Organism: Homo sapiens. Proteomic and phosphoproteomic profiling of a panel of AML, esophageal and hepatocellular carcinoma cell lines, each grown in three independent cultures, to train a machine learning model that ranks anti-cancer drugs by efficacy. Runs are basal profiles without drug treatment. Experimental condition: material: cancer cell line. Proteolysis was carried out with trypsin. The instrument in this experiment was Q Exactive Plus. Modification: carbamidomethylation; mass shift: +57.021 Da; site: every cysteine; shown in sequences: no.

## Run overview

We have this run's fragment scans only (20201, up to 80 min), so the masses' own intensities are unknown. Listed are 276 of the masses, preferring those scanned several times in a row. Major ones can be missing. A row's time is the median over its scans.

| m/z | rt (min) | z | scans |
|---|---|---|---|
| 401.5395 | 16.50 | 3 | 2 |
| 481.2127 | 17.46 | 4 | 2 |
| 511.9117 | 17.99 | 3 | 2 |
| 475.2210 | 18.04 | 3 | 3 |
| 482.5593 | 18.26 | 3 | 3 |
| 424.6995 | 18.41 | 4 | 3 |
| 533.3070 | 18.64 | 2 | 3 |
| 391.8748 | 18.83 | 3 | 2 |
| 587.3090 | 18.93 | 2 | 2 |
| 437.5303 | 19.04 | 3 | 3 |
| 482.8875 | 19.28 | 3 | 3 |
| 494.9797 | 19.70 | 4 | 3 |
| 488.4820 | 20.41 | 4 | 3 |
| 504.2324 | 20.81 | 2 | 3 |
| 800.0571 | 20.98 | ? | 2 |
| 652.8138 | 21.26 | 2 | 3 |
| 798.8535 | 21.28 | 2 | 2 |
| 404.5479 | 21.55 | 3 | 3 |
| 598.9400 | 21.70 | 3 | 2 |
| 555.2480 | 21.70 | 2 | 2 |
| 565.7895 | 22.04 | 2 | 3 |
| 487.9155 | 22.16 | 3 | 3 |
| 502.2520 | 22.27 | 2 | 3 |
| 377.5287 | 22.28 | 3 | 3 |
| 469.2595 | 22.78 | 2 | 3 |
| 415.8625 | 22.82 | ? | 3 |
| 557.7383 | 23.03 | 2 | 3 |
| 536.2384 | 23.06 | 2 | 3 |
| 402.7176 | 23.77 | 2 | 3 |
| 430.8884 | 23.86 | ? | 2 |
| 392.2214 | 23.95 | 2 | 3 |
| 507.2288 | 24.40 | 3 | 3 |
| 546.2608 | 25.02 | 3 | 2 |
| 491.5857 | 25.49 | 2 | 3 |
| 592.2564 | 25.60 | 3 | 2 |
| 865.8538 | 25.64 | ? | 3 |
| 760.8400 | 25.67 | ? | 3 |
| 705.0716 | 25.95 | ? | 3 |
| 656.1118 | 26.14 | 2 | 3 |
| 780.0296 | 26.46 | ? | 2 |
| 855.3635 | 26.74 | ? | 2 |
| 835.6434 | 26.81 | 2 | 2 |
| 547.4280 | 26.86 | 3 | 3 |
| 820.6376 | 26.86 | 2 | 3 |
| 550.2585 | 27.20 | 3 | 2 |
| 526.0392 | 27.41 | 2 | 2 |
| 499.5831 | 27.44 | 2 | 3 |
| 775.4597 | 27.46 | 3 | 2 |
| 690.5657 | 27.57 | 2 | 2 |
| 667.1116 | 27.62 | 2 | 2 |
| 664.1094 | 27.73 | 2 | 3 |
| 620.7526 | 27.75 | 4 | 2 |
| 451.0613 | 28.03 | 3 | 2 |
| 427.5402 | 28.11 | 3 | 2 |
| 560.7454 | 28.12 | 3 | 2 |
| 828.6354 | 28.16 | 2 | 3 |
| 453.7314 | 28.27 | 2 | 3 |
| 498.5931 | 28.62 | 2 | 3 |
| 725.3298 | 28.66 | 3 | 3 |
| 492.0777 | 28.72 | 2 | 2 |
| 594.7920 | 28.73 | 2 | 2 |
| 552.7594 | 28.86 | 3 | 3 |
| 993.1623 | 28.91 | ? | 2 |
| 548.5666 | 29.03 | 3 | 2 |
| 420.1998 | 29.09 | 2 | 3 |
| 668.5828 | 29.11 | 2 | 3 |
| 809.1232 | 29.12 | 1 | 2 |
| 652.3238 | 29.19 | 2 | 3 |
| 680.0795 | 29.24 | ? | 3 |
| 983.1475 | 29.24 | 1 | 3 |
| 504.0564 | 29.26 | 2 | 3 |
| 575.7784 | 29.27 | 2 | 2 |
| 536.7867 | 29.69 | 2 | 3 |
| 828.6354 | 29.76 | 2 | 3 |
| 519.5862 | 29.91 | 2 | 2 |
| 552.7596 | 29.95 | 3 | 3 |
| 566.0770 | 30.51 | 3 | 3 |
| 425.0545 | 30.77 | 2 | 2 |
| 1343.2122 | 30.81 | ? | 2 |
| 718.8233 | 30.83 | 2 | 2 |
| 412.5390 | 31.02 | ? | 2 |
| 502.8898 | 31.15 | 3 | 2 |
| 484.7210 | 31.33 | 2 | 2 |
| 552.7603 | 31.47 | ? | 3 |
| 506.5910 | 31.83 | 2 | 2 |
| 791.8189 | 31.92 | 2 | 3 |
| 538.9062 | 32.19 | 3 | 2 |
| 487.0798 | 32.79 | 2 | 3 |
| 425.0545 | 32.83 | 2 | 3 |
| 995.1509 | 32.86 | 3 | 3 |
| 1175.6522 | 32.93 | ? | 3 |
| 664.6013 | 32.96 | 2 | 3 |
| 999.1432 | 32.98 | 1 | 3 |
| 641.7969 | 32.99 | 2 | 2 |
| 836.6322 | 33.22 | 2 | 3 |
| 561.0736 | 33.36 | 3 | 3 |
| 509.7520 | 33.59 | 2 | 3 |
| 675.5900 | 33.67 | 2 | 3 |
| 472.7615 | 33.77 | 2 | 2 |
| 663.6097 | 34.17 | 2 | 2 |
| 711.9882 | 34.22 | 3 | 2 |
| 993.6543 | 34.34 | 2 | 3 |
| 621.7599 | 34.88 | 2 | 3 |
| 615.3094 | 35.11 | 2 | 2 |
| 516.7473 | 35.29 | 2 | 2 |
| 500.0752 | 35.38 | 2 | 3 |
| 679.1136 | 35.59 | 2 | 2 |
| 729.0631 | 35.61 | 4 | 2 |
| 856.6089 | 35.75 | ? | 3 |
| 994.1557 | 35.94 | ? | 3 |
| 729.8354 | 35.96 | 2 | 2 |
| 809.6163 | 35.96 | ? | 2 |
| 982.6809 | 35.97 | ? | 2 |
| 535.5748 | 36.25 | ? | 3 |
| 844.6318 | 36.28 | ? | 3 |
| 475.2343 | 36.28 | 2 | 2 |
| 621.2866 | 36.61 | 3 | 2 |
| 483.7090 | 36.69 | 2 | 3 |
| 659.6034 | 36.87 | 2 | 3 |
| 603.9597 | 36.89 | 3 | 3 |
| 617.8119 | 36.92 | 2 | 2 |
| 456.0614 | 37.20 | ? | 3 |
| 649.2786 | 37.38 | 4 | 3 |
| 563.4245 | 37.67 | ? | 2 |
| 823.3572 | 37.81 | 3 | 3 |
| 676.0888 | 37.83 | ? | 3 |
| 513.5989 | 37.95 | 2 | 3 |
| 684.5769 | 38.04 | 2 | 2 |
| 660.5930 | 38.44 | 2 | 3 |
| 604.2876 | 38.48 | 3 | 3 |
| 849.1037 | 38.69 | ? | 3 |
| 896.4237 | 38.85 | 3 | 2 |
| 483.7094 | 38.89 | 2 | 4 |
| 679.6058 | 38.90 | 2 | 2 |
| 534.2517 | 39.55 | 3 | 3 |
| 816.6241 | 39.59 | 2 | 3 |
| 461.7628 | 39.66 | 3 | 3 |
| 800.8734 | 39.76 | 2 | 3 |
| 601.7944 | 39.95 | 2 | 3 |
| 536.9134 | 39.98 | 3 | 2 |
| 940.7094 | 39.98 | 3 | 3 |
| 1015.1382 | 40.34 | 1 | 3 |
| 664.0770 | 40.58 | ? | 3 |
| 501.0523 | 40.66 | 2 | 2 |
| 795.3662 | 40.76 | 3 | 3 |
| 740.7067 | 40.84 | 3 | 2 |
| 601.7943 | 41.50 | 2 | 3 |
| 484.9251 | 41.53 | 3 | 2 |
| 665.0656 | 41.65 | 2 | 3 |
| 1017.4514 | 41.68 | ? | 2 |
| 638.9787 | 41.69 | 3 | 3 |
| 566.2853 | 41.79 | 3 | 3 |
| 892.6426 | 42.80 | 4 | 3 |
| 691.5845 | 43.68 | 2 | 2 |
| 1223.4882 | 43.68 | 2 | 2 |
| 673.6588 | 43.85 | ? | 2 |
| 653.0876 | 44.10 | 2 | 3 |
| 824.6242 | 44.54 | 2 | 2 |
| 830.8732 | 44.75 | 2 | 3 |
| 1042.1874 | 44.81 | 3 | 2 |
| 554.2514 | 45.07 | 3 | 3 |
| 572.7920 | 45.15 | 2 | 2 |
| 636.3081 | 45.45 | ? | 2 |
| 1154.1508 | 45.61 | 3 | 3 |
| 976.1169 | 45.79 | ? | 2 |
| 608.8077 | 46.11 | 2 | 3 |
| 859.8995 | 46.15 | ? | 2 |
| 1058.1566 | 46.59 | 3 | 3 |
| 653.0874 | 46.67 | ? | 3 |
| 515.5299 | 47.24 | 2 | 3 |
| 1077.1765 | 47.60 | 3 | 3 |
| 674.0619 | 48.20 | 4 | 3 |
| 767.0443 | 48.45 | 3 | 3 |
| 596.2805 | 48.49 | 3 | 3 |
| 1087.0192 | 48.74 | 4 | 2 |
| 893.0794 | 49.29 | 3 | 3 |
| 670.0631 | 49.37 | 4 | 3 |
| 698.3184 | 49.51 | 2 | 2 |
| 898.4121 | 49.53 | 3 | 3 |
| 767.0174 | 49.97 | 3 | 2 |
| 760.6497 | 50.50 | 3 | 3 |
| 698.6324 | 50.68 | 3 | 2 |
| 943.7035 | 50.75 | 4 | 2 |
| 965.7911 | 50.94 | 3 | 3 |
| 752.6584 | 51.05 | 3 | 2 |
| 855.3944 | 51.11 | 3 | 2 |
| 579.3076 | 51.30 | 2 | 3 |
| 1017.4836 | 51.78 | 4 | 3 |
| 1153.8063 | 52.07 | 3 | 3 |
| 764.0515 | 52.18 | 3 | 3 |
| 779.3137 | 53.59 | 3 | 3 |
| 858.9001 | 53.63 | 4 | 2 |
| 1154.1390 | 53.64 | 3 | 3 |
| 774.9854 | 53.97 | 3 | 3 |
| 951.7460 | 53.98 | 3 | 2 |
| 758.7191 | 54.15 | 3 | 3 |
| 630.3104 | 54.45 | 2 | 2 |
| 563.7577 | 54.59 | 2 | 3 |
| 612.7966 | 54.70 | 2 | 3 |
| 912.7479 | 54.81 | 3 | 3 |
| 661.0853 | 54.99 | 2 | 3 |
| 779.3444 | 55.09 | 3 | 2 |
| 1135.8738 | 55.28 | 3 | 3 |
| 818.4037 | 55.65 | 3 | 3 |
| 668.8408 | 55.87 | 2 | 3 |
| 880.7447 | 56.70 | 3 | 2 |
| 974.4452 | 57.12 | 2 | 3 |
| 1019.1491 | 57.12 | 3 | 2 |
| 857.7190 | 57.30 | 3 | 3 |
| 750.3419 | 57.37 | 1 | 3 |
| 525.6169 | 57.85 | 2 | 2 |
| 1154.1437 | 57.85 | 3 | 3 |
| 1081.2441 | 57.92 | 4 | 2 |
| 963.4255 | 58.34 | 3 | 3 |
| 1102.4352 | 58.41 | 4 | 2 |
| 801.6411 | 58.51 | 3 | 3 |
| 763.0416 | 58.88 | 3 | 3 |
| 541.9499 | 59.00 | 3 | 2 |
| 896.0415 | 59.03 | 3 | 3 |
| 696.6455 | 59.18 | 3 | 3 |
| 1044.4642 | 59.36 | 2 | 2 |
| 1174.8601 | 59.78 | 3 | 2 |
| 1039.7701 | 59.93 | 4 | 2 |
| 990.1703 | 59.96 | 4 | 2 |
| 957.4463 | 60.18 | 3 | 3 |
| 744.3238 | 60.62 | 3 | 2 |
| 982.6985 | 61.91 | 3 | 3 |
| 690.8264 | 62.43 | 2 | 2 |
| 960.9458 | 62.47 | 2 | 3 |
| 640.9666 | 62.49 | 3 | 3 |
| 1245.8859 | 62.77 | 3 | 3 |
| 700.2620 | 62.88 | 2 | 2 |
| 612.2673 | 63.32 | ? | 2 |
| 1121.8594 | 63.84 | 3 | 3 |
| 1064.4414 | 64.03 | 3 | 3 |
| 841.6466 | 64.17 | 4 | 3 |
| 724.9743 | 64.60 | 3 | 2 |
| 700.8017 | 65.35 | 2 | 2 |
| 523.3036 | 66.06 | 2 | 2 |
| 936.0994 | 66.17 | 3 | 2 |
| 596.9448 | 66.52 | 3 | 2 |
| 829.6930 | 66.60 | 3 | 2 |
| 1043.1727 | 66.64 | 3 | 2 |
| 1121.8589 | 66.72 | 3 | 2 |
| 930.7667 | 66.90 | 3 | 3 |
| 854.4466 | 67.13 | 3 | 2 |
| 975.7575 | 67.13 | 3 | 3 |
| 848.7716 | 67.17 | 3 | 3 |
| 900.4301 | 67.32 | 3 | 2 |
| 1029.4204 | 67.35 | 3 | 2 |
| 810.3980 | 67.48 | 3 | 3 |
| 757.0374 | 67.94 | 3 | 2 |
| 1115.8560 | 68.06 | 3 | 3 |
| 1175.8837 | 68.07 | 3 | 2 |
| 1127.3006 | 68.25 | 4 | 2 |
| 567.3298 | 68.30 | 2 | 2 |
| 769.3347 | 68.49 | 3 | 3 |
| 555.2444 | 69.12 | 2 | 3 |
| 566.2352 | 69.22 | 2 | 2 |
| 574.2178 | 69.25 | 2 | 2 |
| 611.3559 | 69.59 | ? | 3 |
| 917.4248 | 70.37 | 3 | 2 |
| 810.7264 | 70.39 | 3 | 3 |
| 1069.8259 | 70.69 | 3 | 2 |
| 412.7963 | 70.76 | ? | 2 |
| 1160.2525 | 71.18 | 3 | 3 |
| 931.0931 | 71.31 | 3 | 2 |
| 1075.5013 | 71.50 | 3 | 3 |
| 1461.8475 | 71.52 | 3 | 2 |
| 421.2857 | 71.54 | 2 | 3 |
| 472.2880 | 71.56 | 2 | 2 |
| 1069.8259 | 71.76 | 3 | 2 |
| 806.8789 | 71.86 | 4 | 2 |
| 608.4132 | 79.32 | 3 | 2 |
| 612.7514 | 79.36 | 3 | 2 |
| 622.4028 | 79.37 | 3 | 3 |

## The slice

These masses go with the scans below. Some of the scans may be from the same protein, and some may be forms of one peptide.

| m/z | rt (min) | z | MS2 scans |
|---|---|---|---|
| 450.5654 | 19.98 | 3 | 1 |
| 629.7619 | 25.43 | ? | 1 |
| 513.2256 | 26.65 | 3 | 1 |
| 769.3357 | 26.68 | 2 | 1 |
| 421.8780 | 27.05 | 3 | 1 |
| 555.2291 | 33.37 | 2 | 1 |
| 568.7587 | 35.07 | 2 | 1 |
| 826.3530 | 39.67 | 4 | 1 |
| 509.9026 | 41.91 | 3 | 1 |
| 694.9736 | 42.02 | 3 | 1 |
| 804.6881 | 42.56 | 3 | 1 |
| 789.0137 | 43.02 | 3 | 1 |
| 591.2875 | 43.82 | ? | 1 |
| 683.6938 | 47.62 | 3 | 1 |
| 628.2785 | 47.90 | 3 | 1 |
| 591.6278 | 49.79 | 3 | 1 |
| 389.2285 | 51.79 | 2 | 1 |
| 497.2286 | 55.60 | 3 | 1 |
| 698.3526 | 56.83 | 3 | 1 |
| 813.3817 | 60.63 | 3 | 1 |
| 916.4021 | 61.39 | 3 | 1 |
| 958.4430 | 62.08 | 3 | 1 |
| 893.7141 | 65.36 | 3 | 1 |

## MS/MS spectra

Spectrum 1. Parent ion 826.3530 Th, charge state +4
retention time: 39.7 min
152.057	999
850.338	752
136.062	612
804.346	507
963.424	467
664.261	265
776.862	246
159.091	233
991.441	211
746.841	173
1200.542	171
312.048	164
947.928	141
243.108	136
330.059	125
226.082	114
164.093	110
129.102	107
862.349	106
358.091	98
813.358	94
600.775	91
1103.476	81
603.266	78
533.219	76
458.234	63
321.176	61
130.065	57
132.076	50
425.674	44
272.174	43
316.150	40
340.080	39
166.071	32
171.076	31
Annotated peaks: 850.34: b7, 963.42: b8, 664.26: b6, 159.09: W immonium, 129.10: y1-H2O, 862.35: y15(2+), 813.36: y15-H3PO4(2+), 603.27: b10(2+), 533.22: b5, 458.23: y4, 321.18: y3, 425.67: b7(2+), 316.15: internal SLD
Rank 1: KSDSDMWINQSSSLDSS[+79.9663]TSSQEHLNHSSK
Est. probability: 0.20
Alternative assignments: KSDSDMWINQSSSLDS[+79.9663]STSSQEHLNHSSK, 0.20; KSDSDMWINQSSSLDSSTS[+79.9663]SQEHLNHSSK, 0.20; KSDSDMWINQSSSLDSSTSS[+79.9663]QEHLNHSSK, 0.20
Same sequence; the site is what is uncertain.

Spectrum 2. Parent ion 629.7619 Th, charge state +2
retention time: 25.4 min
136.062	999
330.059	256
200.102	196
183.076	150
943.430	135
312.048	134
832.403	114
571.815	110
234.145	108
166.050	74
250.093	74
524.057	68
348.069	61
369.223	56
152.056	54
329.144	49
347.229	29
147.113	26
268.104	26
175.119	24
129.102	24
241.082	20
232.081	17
Annotated peaks: 200.10: b2, 183.08: b2-NH3, 832.40: y8-H3PO4, 234.15: y2, 329.14: b3, 347.23: y3, 147.11: y1, 129.10: y1-H2O
Rank 1: AQETS[+79.9663]GEEISK
Est. probability: 0.60
Alternative assignments: AQET[+79.9663]SGEEISK, 0.40
Same sequence; the site is what is uncertain.

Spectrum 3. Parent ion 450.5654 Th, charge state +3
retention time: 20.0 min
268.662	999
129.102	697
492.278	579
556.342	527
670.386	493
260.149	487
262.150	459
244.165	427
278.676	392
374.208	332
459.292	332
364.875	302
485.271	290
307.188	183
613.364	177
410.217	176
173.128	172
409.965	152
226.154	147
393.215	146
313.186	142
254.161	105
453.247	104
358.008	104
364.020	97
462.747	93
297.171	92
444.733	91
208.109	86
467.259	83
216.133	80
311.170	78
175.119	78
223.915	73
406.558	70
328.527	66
Annotated peaks: 129.10: y1-H2O, 556.34: y5, 670.39: y7, 244.17: y2, 278.68: y5(2+), 459.29: y4, 485.27: b5-H3PO4, 307.19: y6(2+), 613.36: y6, 226.15: y2-H2O, 313.19: internal PSK, 216.13: b2
Rank 1: KSLSS[+79.9663]PGGPSKPK
Est. probability: 0.50
Alternative assignments: KSLS[+79.9663]SPGGPSKPK, 0.40; KS[+79.9663]LSSPGGPSKPK, 0.05
Same sequence; the site is what is uncertain.

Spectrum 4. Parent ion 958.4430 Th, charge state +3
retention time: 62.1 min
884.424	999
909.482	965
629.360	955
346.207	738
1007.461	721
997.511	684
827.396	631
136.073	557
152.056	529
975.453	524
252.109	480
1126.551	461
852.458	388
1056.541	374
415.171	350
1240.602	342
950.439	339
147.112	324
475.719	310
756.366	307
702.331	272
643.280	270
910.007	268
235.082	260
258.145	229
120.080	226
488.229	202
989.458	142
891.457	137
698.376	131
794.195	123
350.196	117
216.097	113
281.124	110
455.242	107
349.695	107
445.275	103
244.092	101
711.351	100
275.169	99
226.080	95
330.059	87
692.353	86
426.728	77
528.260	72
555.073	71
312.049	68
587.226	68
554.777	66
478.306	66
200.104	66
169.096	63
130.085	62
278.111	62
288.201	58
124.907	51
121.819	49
Annotated peaks: 884.42: b8, 909.48: y10-H3PO4, 629.36: y6, 346.21: y3, 1007.46: y10, 997.51: b9, 827.40: b7, 136.07: Y immonium, 252.11: b2, 1126.55: b10, 852.46: y9-H3PO4, 1056.54: y11-H3PO4, 415.17: b3, 1240.60: b11, 950.44: y9, 147.11: y1, 475.72: y9(2+), 756.37: b6, 702.33: b12(2+), 643.28: b5, 235.08: b2-NH3, 258.15: y2-NH3, 120.08: F immonium, 698.38: y7-H3PO4, 216.10: internal SQ, 455.24: y10-H3PO4(2+), 349.70: y7-H3PO4(2+), 445.28: y4, 244.09: internal EN, 275.17: y2, 226.08: internal EN-H2O, 426.73: y9-H3PO4(2+), 528.26: b4, 554.78: b10-H2O(2+), 200.10: internal AQ, 130.09: y1-NH3, 278.11: internal NY
Rank 1: NHYLDLAGIENYTSQFGPGS[+79.9663]PSVAQK
Est. probability: 0.99

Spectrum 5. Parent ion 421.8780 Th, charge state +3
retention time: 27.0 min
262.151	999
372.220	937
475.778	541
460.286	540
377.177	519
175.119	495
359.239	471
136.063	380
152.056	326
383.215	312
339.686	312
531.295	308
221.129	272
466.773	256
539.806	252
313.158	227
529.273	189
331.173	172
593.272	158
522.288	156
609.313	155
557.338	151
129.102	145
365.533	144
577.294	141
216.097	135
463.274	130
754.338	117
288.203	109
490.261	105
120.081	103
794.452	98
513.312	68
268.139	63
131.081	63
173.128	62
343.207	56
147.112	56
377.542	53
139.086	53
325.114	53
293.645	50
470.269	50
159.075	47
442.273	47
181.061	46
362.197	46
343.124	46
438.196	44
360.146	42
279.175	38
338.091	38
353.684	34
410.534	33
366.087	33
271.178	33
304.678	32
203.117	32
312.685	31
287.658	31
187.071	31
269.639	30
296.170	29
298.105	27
Annotated peaks: 475.78: y9-H3PO4(2+), 460.29: y4, 175.12: y1, 359.24: y3, 539.81: y10-H3PO4(2+), 609.31: b6-H3PO4, 557.34: y5, 216.10: b2, 288.20: y2, 794.45: y8-H3PO4, 442.27: y4-H2O, 279.18: y5(2+), 353.68: b7-H3PO4(2+), 271.18: y2-NH3
Rank 1: SQRPAS[+79.9663]PTAIR
Est. probability: 0.99

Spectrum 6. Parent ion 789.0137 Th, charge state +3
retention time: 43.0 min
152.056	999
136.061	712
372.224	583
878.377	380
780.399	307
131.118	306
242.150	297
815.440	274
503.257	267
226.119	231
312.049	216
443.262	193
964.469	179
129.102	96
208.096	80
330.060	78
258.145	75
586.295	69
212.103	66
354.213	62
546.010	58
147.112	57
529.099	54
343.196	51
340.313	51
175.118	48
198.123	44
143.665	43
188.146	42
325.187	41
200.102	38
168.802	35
Annotated peaks: 372.22: y3, 242.15: b2, 815.44: y7, 443.26: y4, 129.10: y1-H2O, 258.15: y2-NH3, 354.21: y3-H2O, 147.11: y1, 343.20: b3, 325.19: b3-H2O
Rank 1: LQTATMETSRS[+79.9663]PS[+79.9663]PQFAPQK
Est. probability: 0.30
Alternative assignments: LQTAT[+79.9663]METSRSPS[+79.9663]PQFAPQK, 0.15; LQTAT[+79.9663]METSRS[+79.9663]PSPQFAPQK, 0.10; LQTATMETS[+79.9663]RSPS[+79.9663]PQFAPQK, 0.05
Same sequence; the site is what is uncertain.

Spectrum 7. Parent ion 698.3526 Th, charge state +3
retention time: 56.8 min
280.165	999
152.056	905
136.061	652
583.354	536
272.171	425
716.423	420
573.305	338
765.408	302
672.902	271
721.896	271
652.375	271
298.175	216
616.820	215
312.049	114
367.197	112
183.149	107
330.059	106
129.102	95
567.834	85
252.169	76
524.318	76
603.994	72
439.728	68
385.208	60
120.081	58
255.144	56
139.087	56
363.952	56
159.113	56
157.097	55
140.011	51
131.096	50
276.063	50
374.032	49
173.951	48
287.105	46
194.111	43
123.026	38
Annotated peaks: 280.17: internal PLS-H2O, 583.35: y5, 272.17: y2, 716.42: y14-H3PO4(2+), 573.31: y10(2+), 765.41: y14(2+), 672.90: y13-H3PO4(2+), 721.90: y13(2+), 652.38: y6-H3PO4, 298.18: internal PLS, 616.82: y11(2+), 567.83: y11-H3PO4(2+), 524.32: y10-H3PO4(2+), 439.73: y7(2+), 385.21: internal SPLS, 255.14: y2-NH3, 159.11: a2
Rank 1: VSS[+79.9663]PLSPLSPGIKS[+79.9663]PTIPR
Est. probability: 0.70
Alternative assignments: VS[+79.9663]SPLSPLSPGIKS[+79.9663]PTIPR, 0.20
Same sequence; the site is what is uncertain.

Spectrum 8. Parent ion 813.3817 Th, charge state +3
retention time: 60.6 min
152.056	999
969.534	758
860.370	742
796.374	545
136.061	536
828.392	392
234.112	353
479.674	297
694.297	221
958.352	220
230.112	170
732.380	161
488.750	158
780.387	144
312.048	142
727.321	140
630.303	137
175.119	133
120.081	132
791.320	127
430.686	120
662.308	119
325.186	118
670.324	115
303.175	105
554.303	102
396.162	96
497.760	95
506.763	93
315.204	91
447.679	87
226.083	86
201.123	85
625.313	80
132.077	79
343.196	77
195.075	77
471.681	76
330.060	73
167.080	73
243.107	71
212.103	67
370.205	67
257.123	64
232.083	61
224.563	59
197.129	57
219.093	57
Annotated peaks: 860.37: y7-H3PO4, 479.67: y7(2+), 694.30: y5, 958.35: y7, 732.38: b14-NH3(2+), 630.30: y5-CH4SO, 175.12: y1, 430.69: y7-H3PO4(2+), 670.32: b6, 303.18: y2, 554.30: b11-H2O(2+), 497.76: b10-H2O(2+), 506.76: b10(2+), 447.68: y7-CH4SO(2+), 343.20: internal GLAT, 370.21: b4, 257.12: b3
Rank 1: QGAIYHGLATLLNQPS[+79.9663]PM[+15.9949]M[+15.9949]QR
Est. probability: 0.90

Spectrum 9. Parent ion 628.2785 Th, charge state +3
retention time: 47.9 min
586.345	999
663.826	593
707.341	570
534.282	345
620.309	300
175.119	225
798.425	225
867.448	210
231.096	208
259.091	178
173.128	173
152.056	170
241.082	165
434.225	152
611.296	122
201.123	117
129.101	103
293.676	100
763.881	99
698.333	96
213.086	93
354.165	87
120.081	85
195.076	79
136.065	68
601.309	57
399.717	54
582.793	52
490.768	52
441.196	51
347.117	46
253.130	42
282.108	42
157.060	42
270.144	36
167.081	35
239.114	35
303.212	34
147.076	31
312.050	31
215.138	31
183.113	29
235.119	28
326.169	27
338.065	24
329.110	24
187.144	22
Annotated peaks: 586.35: y4, 663.83: y12-H3PO4(2+), 707.34: y13-H3PO4(2+), 534.28: y9-H3PO4(2+), 620.31: y11-H3PO4(2+), 175.12: y1, 798.43: y6, 867.45: y7-H3PO4, 231.10: a2, 259.09: b2, 173.13: internal LS-CO, 241.08: b2-H2O, 434.23: y7-H3PO4(2+), 201.12: internal LS, 293.68: y4(2+), 763.88: y14-H3PO4(2+), 213.09: internal PD, 354.17: b3-H2O, 399.72: y6(2+), 490.77: y8-H3PO4(2+), 441.20: b4-H2O, 347.12: internal SSGD, 303.21: y2, 183.11: internal LS-H2O
Rank 1: EELSSGDSLS[+79.9663]PDPWKR
Est. probability: 0.99

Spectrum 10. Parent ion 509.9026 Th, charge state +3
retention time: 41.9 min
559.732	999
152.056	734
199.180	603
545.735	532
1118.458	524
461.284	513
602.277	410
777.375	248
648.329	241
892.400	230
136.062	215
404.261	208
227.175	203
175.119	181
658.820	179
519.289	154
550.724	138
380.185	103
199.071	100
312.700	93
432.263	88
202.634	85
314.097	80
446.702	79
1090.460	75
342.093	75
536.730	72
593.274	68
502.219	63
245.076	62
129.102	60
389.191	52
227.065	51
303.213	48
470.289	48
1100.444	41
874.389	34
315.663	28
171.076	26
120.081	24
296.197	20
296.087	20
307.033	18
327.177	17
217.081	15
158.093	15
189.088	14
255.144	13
Annotated peaks: 199.18: a2, 545.74: y9-H3PO4(2+), 602.28: y10-H3PO4(2+), 777.38: y6, 648.33: y5, 892.40: y7, 404.26: y3, 227.18: b2, 175.12: y1, 658.82: y11-H3PO4(2+), 519.29: y4, 380.19: y6-H2O(2+), 199.07: internal DT-H2O, 202.63: y3(2+), 446.70: y7(2+), 1090.46: y9-H3PO4, 502.22: y8-H2O(2+), 245.08: internal ED, 389.19: y6(2+), 227.07: internal ED-H2O, 303.21: y2, 874.39: y7-H2O, 315.66: y5-H2O(2+), 217.08: internal DT, 158.09: y1-NH3, 189.09: internal DT-CO
Rank 1: LLLS[+79.9663]EDEEDTKR
Est. probability: 0.99

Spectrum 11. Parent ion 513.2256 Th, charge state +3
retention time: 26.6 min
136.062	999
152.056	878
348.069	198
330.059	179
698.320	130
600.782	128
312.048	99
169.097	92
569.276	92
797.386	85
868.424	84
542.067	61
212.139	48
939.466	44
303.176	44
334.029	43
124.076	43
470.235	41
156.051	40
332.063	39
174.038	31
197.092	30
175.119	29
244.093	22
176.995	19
Annotated peaks: 698.32: y5, 600.78: y11(2+), 569.28: y4, 797.39: y6, 868.42: y7, 939.47: y8, 303.18: y2, 470.24: y8(2+), 175.12: y1
Rank 1: AS[+79.9663]VSSSAAVEHEQR
Est. probability: 0.95

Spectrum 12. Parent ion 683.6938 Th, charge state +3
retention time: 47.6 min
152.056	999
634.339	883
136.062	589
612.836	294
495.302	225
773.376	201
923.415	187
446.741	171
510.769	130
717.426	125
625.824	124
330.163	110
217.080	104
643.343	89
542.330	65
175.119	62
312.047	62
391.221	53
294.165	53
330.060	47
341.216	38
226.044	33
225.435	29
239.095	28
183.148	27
Annotated peaks: 446.74: b7(2+), 510.77: b9(2+), 717.43: y7-H3PO4, 391.22: b3, 294.17: b2, 341.22: y3
Rank 1: RHPPLYQAGLTPPLS[+79.9663]PPK
Est. probability: 0.80
Alternative assignments: RHPPLYQAGLT[+79.9663]PPLSPPK, 0.05
Same sequence; the site is what is uncertain.

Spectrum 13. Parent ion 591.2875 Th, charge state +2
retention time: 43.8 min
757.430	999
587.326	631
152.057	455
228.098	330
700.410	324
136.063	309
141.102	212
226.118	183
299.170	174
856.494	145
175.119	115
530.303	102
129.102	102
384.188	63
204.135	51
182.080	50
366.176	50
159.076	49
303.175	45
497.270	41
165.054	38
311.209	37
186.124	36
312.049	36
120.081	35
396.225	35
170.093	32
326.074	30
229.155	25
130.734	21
Annotated peaks: 757.43: y7, 587.33: y5, 228.10: b3-H3PO4, 700.41: y6, 856.49: y8, 175.12: y1, 530.30: y4, 384.19: b5-H3PO4, 159.08: b2, 303.18: y2, 497.27: b6-H3PO4, 326.07: b3
Rank 1: TGS[+79.9663]VGIGNLQR
Est. probability: 0.90
Alternative assignments: T[+79.9663]GSVGIGNLQR, 0.10
Same sequence; the site is what is uncertain.

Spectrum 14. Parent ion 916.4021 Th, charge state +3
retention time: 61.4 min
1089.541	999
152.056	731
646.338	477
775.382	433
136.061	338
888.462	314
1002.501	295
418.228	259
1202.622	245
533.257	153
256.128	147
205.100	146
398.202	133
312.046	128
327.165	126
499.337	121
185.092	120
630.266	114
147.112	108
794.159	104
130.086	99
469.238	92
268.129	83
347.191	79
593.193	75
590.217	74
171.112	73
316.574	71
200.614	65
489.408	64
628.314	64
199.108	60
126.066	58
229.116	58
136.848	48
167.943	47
Annotated peaks: 1089.54: y10, 646.34: y6, 775.38: y7, 888.46: y8, 1002.50: y9, 418.23: y4, 1202.62: y11, 533.26: y5, 205.10: a2, 147.11: y1, 130.09: y1-NH3, 347.19: y3, 590.22: b5, 171.11: internal PT-CO, 200.61: y4-H2O(2+), 199.11: internal PT, 229.12: internal LD
Rank 1: MTNNEDSLS[+79.9663]PTSSTLSNLELDAAEK
Est. probability: 0.55
Alternative assignments: MTNNEDS[+79.9663]LSPTSSTLSNLELDAAEK, 0.10; MTNNEDSLSPTS[+79.9663]STLSNLELDAAEK, 0.10; MTNNEDSLSPTSS[+79.9663]TLSNLELDAAEK, 0.05
Same sequence; the site is what is uncertain.

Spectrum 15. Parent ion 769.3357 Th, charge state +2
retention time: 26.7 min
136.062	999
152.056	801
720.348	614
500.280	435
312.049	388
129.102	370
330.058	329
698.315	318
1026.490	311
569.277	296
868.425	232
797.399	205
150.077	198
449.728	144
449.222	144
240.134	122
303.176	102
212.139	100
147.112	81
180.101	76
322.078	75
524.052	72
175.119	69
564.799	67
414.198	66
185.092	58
The same neutral mass as scan 11, at another charge and at about the same time. A modification may sit on another residue here, which would move the fragments between the two sites. Recurring here: scan 11's y1, y2, y4, y5, y6 and y7.
Annotated peaks: 720.35: precursor-H3PO4(2+), 698.32: y5, 1026.49: y9, 569.28: y4, 868.43: y7, 797.40: y6, 240.13: b3-H2O, 303.18: y2, 175.12: y1, 414.20: b5-H3PO4
Rank 1: ASVSS[+79.9663]SAAVEHEQR
Est. probability: 0.50
Alternative assignments: ASVS[+79.9663]SSAAVEHEQR, 0.30; AS[+79.9663]VSSSAAVEHEQR, 0.15
Same sequence; the site is what is uncertain.

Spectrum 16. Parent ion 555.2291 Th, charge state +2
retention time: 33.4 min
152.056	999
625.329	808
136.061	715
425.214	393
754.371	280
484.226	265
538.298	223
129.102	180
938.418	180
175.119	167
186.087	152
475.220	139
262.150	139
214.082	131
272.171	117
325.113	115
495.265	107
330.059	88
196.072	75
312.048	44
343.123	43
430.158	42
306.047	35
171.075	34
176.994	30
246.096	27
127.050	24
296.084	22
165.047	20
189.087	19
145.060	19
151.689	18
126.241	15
Annotated peaks: 625.33: y5, 425.21: y3, 754.37: y6, 538.30: y4, 175.12: y1, 262.15: y2, 171.08: b2-H2O, 189.09: b2
Rank 1: TSS[+79.9663]ESIYSR
Est. probability: 0.65
Alternative assignments: TS[+79.9663]SESIYSR, 0.25; T[+79.9663]SSESIYSR, 0.10
Same sequence; the site is what is uncertain.

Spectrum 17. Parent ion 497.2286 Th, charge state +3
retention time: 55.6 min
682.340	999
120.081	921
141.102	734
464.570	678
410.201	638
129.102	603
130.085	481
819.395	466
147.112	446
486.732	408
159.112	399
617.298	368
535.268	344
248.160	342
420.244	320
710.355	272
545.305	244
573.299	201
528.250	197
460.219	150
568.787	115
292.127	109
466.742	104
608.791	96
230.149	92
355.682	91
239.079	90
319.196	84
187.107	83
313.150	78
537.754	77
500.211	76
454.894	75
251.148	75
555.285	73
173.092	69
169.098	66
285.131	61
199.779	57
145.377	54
Annotated peaks: 682.34: y6, 120.08: F immonium, 464.57: precursor-H3PO4(3+), 410.20: y7(2+), 129.10: y1-H2O, 130.09: y1-NH3, 819.40: y7, 147.11: y1, 486.73: b9-H3PO4(2+), 159.11: internal VS-CO, 535.27: y5, 248.16: y2, 420.24: y4, 710.36: b7-H3PO4, 573.30: b6-H3PO4, 460.22: b5-H3PO4, 568.79: y10(2+), 292.13: internal SGF, 466.74: y8(2+), 230.15: y2-H2O, 355.68: b7-H3PO4(2+), 239.08: a2, 319.20: y3, 187.11: internal VS, 313.15: b4-H3PO4, 251.15: internal LH, 173.09: internal TA, 169.10: b2-H3PO4, 285.13: internal HF
Rank 1: S[+79.9663]VSGFLHFDTATK
Est. probability: 0.70
Alternative assignments: SVS[+79.9663]GFLHFDTATK, 0.25
Same sequence; the site is what is uncertain.

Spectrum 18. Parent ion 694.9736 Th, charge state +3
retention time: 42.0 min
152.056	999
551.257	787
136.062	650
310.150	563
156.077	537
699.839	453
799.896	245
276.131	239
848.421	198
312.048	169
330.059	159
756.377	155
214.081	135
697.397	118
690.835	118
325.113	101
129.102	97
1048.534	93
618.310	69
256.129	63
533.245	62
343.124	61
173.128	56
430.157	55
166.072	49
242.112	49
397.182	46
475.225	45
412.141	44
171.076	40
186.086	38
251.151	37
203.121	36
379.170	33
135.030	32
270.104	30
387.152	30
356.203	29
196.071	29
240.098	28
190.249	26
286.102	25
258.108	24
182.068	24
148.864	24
Annotated peaks: 551.26: y6, 310.15: y3, 156.08: y1, 699.84: y14(2+), 799.90: y16(2+), 276.13: y6(2+), 756.38: y15(2+), 690.84: y14-H2O(2+), 618.31: y13(2+), 533.25: y6-H2O, 242.11: internal PGS, 397.18: y4, 171.08: b2-H3PO4, 379.17: y4-H2O, 387.15: b4-H3PO4, 258.11: b3-H3PO4
Rank 1: TS[+79.9663]SESIYSRPGSSIPGSPGH
Est. probability: 0.65
Alternative assignments: TSS[+79.9663]ESIYSRPGSSIPGSPGH, 0.15; T[+79.9663]SSESIYSRPGSSIPGSPGH, 0.15
Same sequence; the site is what is uncertain.

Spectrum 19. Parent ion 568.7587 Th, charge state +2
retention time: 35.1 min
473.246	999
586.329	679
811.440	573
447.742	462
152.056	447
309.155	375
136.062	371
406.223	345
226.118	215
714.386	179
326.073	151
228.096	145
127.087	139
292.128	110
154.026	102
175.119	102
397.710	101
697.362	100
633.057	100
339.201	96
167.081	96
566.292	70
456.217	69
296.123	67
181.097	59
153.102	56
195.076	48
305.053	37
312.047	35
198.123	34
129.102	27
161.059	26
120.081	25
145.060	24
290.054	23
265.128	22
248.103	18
Annotated peaks: 473.25: y4, 586.33: y5, 811.44: y7, 447.74: y8-H3PO4(2+), 406.22: y7(2+), 226.12: internal PQ, 714.39: y6, 326.07: b3, 228.10: b3-H3PO4, 175.12: y1, 397.71: y7-NH3(2+), 697.36: y6-NH3, 339.20: internal PQL, 566.29: b6-H3PO4, 456.22: y4-NH3, 198.12: internal PQ-CO, 145.06: b2
Rank 1: SGT[+79.9663]PQLPSNR
Est. probability: 0.99

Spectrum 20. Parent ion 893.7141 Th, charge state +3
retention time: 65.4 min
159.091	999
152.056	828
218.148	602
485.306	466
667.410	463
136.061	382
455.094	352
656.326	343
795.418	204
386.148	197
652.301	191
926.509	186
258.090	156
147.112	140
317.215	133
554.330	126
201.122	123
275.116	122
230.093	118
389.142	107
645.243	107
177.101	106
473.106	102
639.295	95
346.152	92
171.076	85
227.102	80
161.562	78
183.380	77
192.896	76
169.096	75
Annotated peaks: 159.09: W immonium, 218.15: y2, 485.31: y5, 667.41: y7-H3PO4, 656.33: y12-H3PO4(2+), 386.15: internal PCQ, 652.30: y6, 926.51: y9-H3PO4, 258.09: internal PC, 147.11: y1, 317.22: y3, 554.33: y6-H3PO4, 201.12: y2-NH3, 230.09: internal PC-CO, 389.14: internal WSD, 645.24: internal PCQMQ, 177.10: a2, 169.10: internal PA
Rank 1: GFWSDICSTDTPCQMQLS[+79.9663]PAVAK
Est. probability: 0.90

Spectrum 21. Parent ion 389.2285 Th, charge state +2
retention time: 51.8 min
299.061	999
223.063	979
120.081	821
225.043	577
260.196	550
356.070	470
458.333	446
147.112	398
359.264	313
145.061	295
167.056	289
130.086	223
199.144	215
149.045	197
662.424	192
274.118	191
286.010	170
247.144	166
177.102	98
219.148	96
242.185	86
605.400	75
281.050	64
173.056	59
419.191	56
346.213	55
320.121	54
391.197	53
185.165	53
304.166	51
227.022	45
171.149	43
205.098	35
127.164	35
Annotated peaks: none made
Rank 1: no confident match

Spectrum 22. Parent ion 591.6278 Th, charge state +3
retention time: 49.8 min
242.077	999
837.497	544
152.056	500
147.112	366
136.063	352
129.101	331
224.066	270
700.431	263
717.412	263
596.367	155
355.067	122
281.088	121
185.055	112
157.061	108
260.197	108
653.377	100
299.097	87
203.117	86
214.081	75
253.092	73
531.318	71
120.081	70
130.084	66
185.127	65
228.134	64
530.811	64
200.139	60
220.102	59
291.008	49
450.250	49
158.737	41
Annotated peaks: 242.08: b3-H3PO4, 837.50: y7, 147.11: y1, 129.10: y1-H2O, 700.43: y6, 717.41: y13(2+), 596.37: y10(2+), 185.06: b2-H3PO4, 260.20: y2, 653.38: y11(2+), 299.10: b4-H3PO4, 531.32: y9-NH3(2+), 228.13: internal NI, 200.14: internal NI-CO
Rank 1: S[+79.9663]DGGANIQLHAQQLLK
Est. probability: 0.99

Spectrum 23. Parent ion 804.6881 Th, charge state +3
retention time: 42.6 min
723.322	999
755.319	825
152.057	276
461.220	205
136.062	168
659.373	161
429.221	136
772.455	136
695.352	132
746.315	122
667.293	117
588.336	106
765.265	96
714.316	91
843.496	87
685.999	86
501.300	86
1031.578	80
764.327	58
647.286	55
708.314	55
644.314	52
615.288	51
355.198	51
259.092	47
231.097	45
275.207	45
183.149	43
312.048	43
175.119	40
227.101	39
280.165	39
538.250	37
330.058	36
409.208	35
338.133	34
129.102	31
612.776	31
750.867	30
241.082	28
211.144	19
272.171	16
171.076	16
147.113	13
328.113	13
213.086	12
Annotated peaks: 659.37: y6, 772.46: y7, 695.35: y13(2+), 667.29: b6-H3PO4, 588.34: y5, 765.27: b6, 843.50: y8, 501.30: y4, 1031.58: y10, 355.20: internal PEK, 259.09: b2, 231.10: a2, 275.21: y2, 538.25: b5-H3PO4, 338.13: b3-H2O, 129.10: y1-H2O, 750.87: y14-H2O(2+), 241.08: b2-H2O, 147.11: y1
Rank 1: EEPLS[+79.9663]EEEPCTSTAIASPEKK
Est. probability: 0.95

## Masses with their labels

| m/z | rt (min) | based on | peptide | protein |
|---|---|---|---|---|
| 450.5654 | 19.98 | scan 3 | KSLSS[+79.9663]PGGPSKPK (site uncertain) | ASPSCR1 |
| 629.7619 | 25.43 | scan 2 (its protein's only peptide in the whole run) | AQETS[+79.9663]GEEISK (site uncertain) | IGFBP1 (rests on one peptide) |
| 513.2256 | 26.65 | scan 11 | AS[+79.9663]VSSSAAVEHEQR | IRF2BP2 |
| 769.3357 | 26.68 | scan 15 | ASVSS[+79.9663]SAAVEHEQR (site uncertain) | IRF2BP2 |
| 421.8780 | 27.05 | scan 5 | SQRPAS[+79.9663]PTAIR | PKP4 |
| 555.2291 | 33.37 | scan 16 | TSS[+79.9663]ESIYSR (site uncertain) | ABLIM1 |
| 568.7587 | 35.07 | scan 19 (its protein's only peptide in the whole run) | SGT[+79.9663]PQLPSNR | LGALS8 (rests on one peptide) |
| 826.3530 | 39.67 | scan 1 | KSDSDMWINQSSSLDSS[+79.9663]TSSQEHLNHSSK (only a guess) | AFDN, if the peptide is right |
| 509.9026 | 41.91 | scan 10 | LLLS[+79.9663]EDEEDTKR | EIF3CL (or a close relative) |
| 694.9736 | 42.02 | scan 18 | TS[+79.9663]SESIYSRPGSSIPGSPGH (site uncertain) | ABLIM1 |
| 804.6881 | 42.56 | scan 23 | EEPLS[+79.9663]EEEPCTSTAIASPEKK | NOP58 |
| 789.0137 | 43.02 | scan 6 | LQTATMETSRS[+79.9663]PS[+79.9663]PQFAPQK (only a guess) | SHROOM2, if the peptide is right |
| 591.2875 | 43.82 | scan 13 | TGS[+79.9663]VGIGNLQR (site uncertain) | PKP4 |
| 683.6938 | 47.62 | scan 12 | RHPPLYQAGLTPPLS[+79.9663]PPK (site uncertain) | PRR12 |
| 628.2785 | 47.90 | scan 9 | EELSSGDSLS[+79.9663]PDPWKR | AFDN |
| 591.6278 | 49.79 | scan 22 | S[+79.9663]DGGANIQLHAQQLLK | SIK3 |
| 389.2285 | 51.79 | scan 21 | unknown | - |
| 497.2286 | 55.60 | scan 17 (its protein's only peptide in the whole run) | S[+79.9663]VSGFLHFDTATK (site uncertain) | NUP205 (rests on one peptide) |
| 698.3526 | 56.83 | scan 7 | VSS[+79.9663]PLSPLSPGIKS[+79.9663]PTIPR (site uncertain) | CTTNBP2NL |
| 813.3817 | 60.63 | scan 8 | QGAIYHGLATLLNQPS[+79.9663]PM[+15.9949]M[+15.9949]QR | AFDN |
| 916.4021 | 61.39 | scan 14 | MTNNEDSLS[+79.9663]PTSSTLSNLELDAAEK (uncertain) | MRTFB, if the peptide is right |
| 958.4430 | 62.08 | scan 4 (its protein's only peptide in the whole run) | NHYLDLAGIENYTSQFGPGS[+79.9663]PSVAQK | NKD1 (rests on one peptide) |
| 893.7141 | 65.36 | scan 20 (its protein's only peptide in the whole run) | GFWSDICSTDTPCQMQLS[+79.9663]PAVAK | BACH1 (rests on one peptide) |

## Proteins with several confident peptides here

- Scans 5 and 13: 2 peptides of Plakophilin-4 (PKP4, Q99569). These scans cover residues 276-286 and 445-455 of its 1192 residues.
- Scans 8 and 9: 2 peptides of Afadin (AFDN, P55196). These scans cover residues 1092-1112 and 1503-1518 of its 1824 residues. Scan 1 may belong here too.
- Scans 16 and 18: 2 peptides of Actin-binding LIM protein 1 (ABLIM1, O14639). These scans cover residues 351-370 of its 778 residues.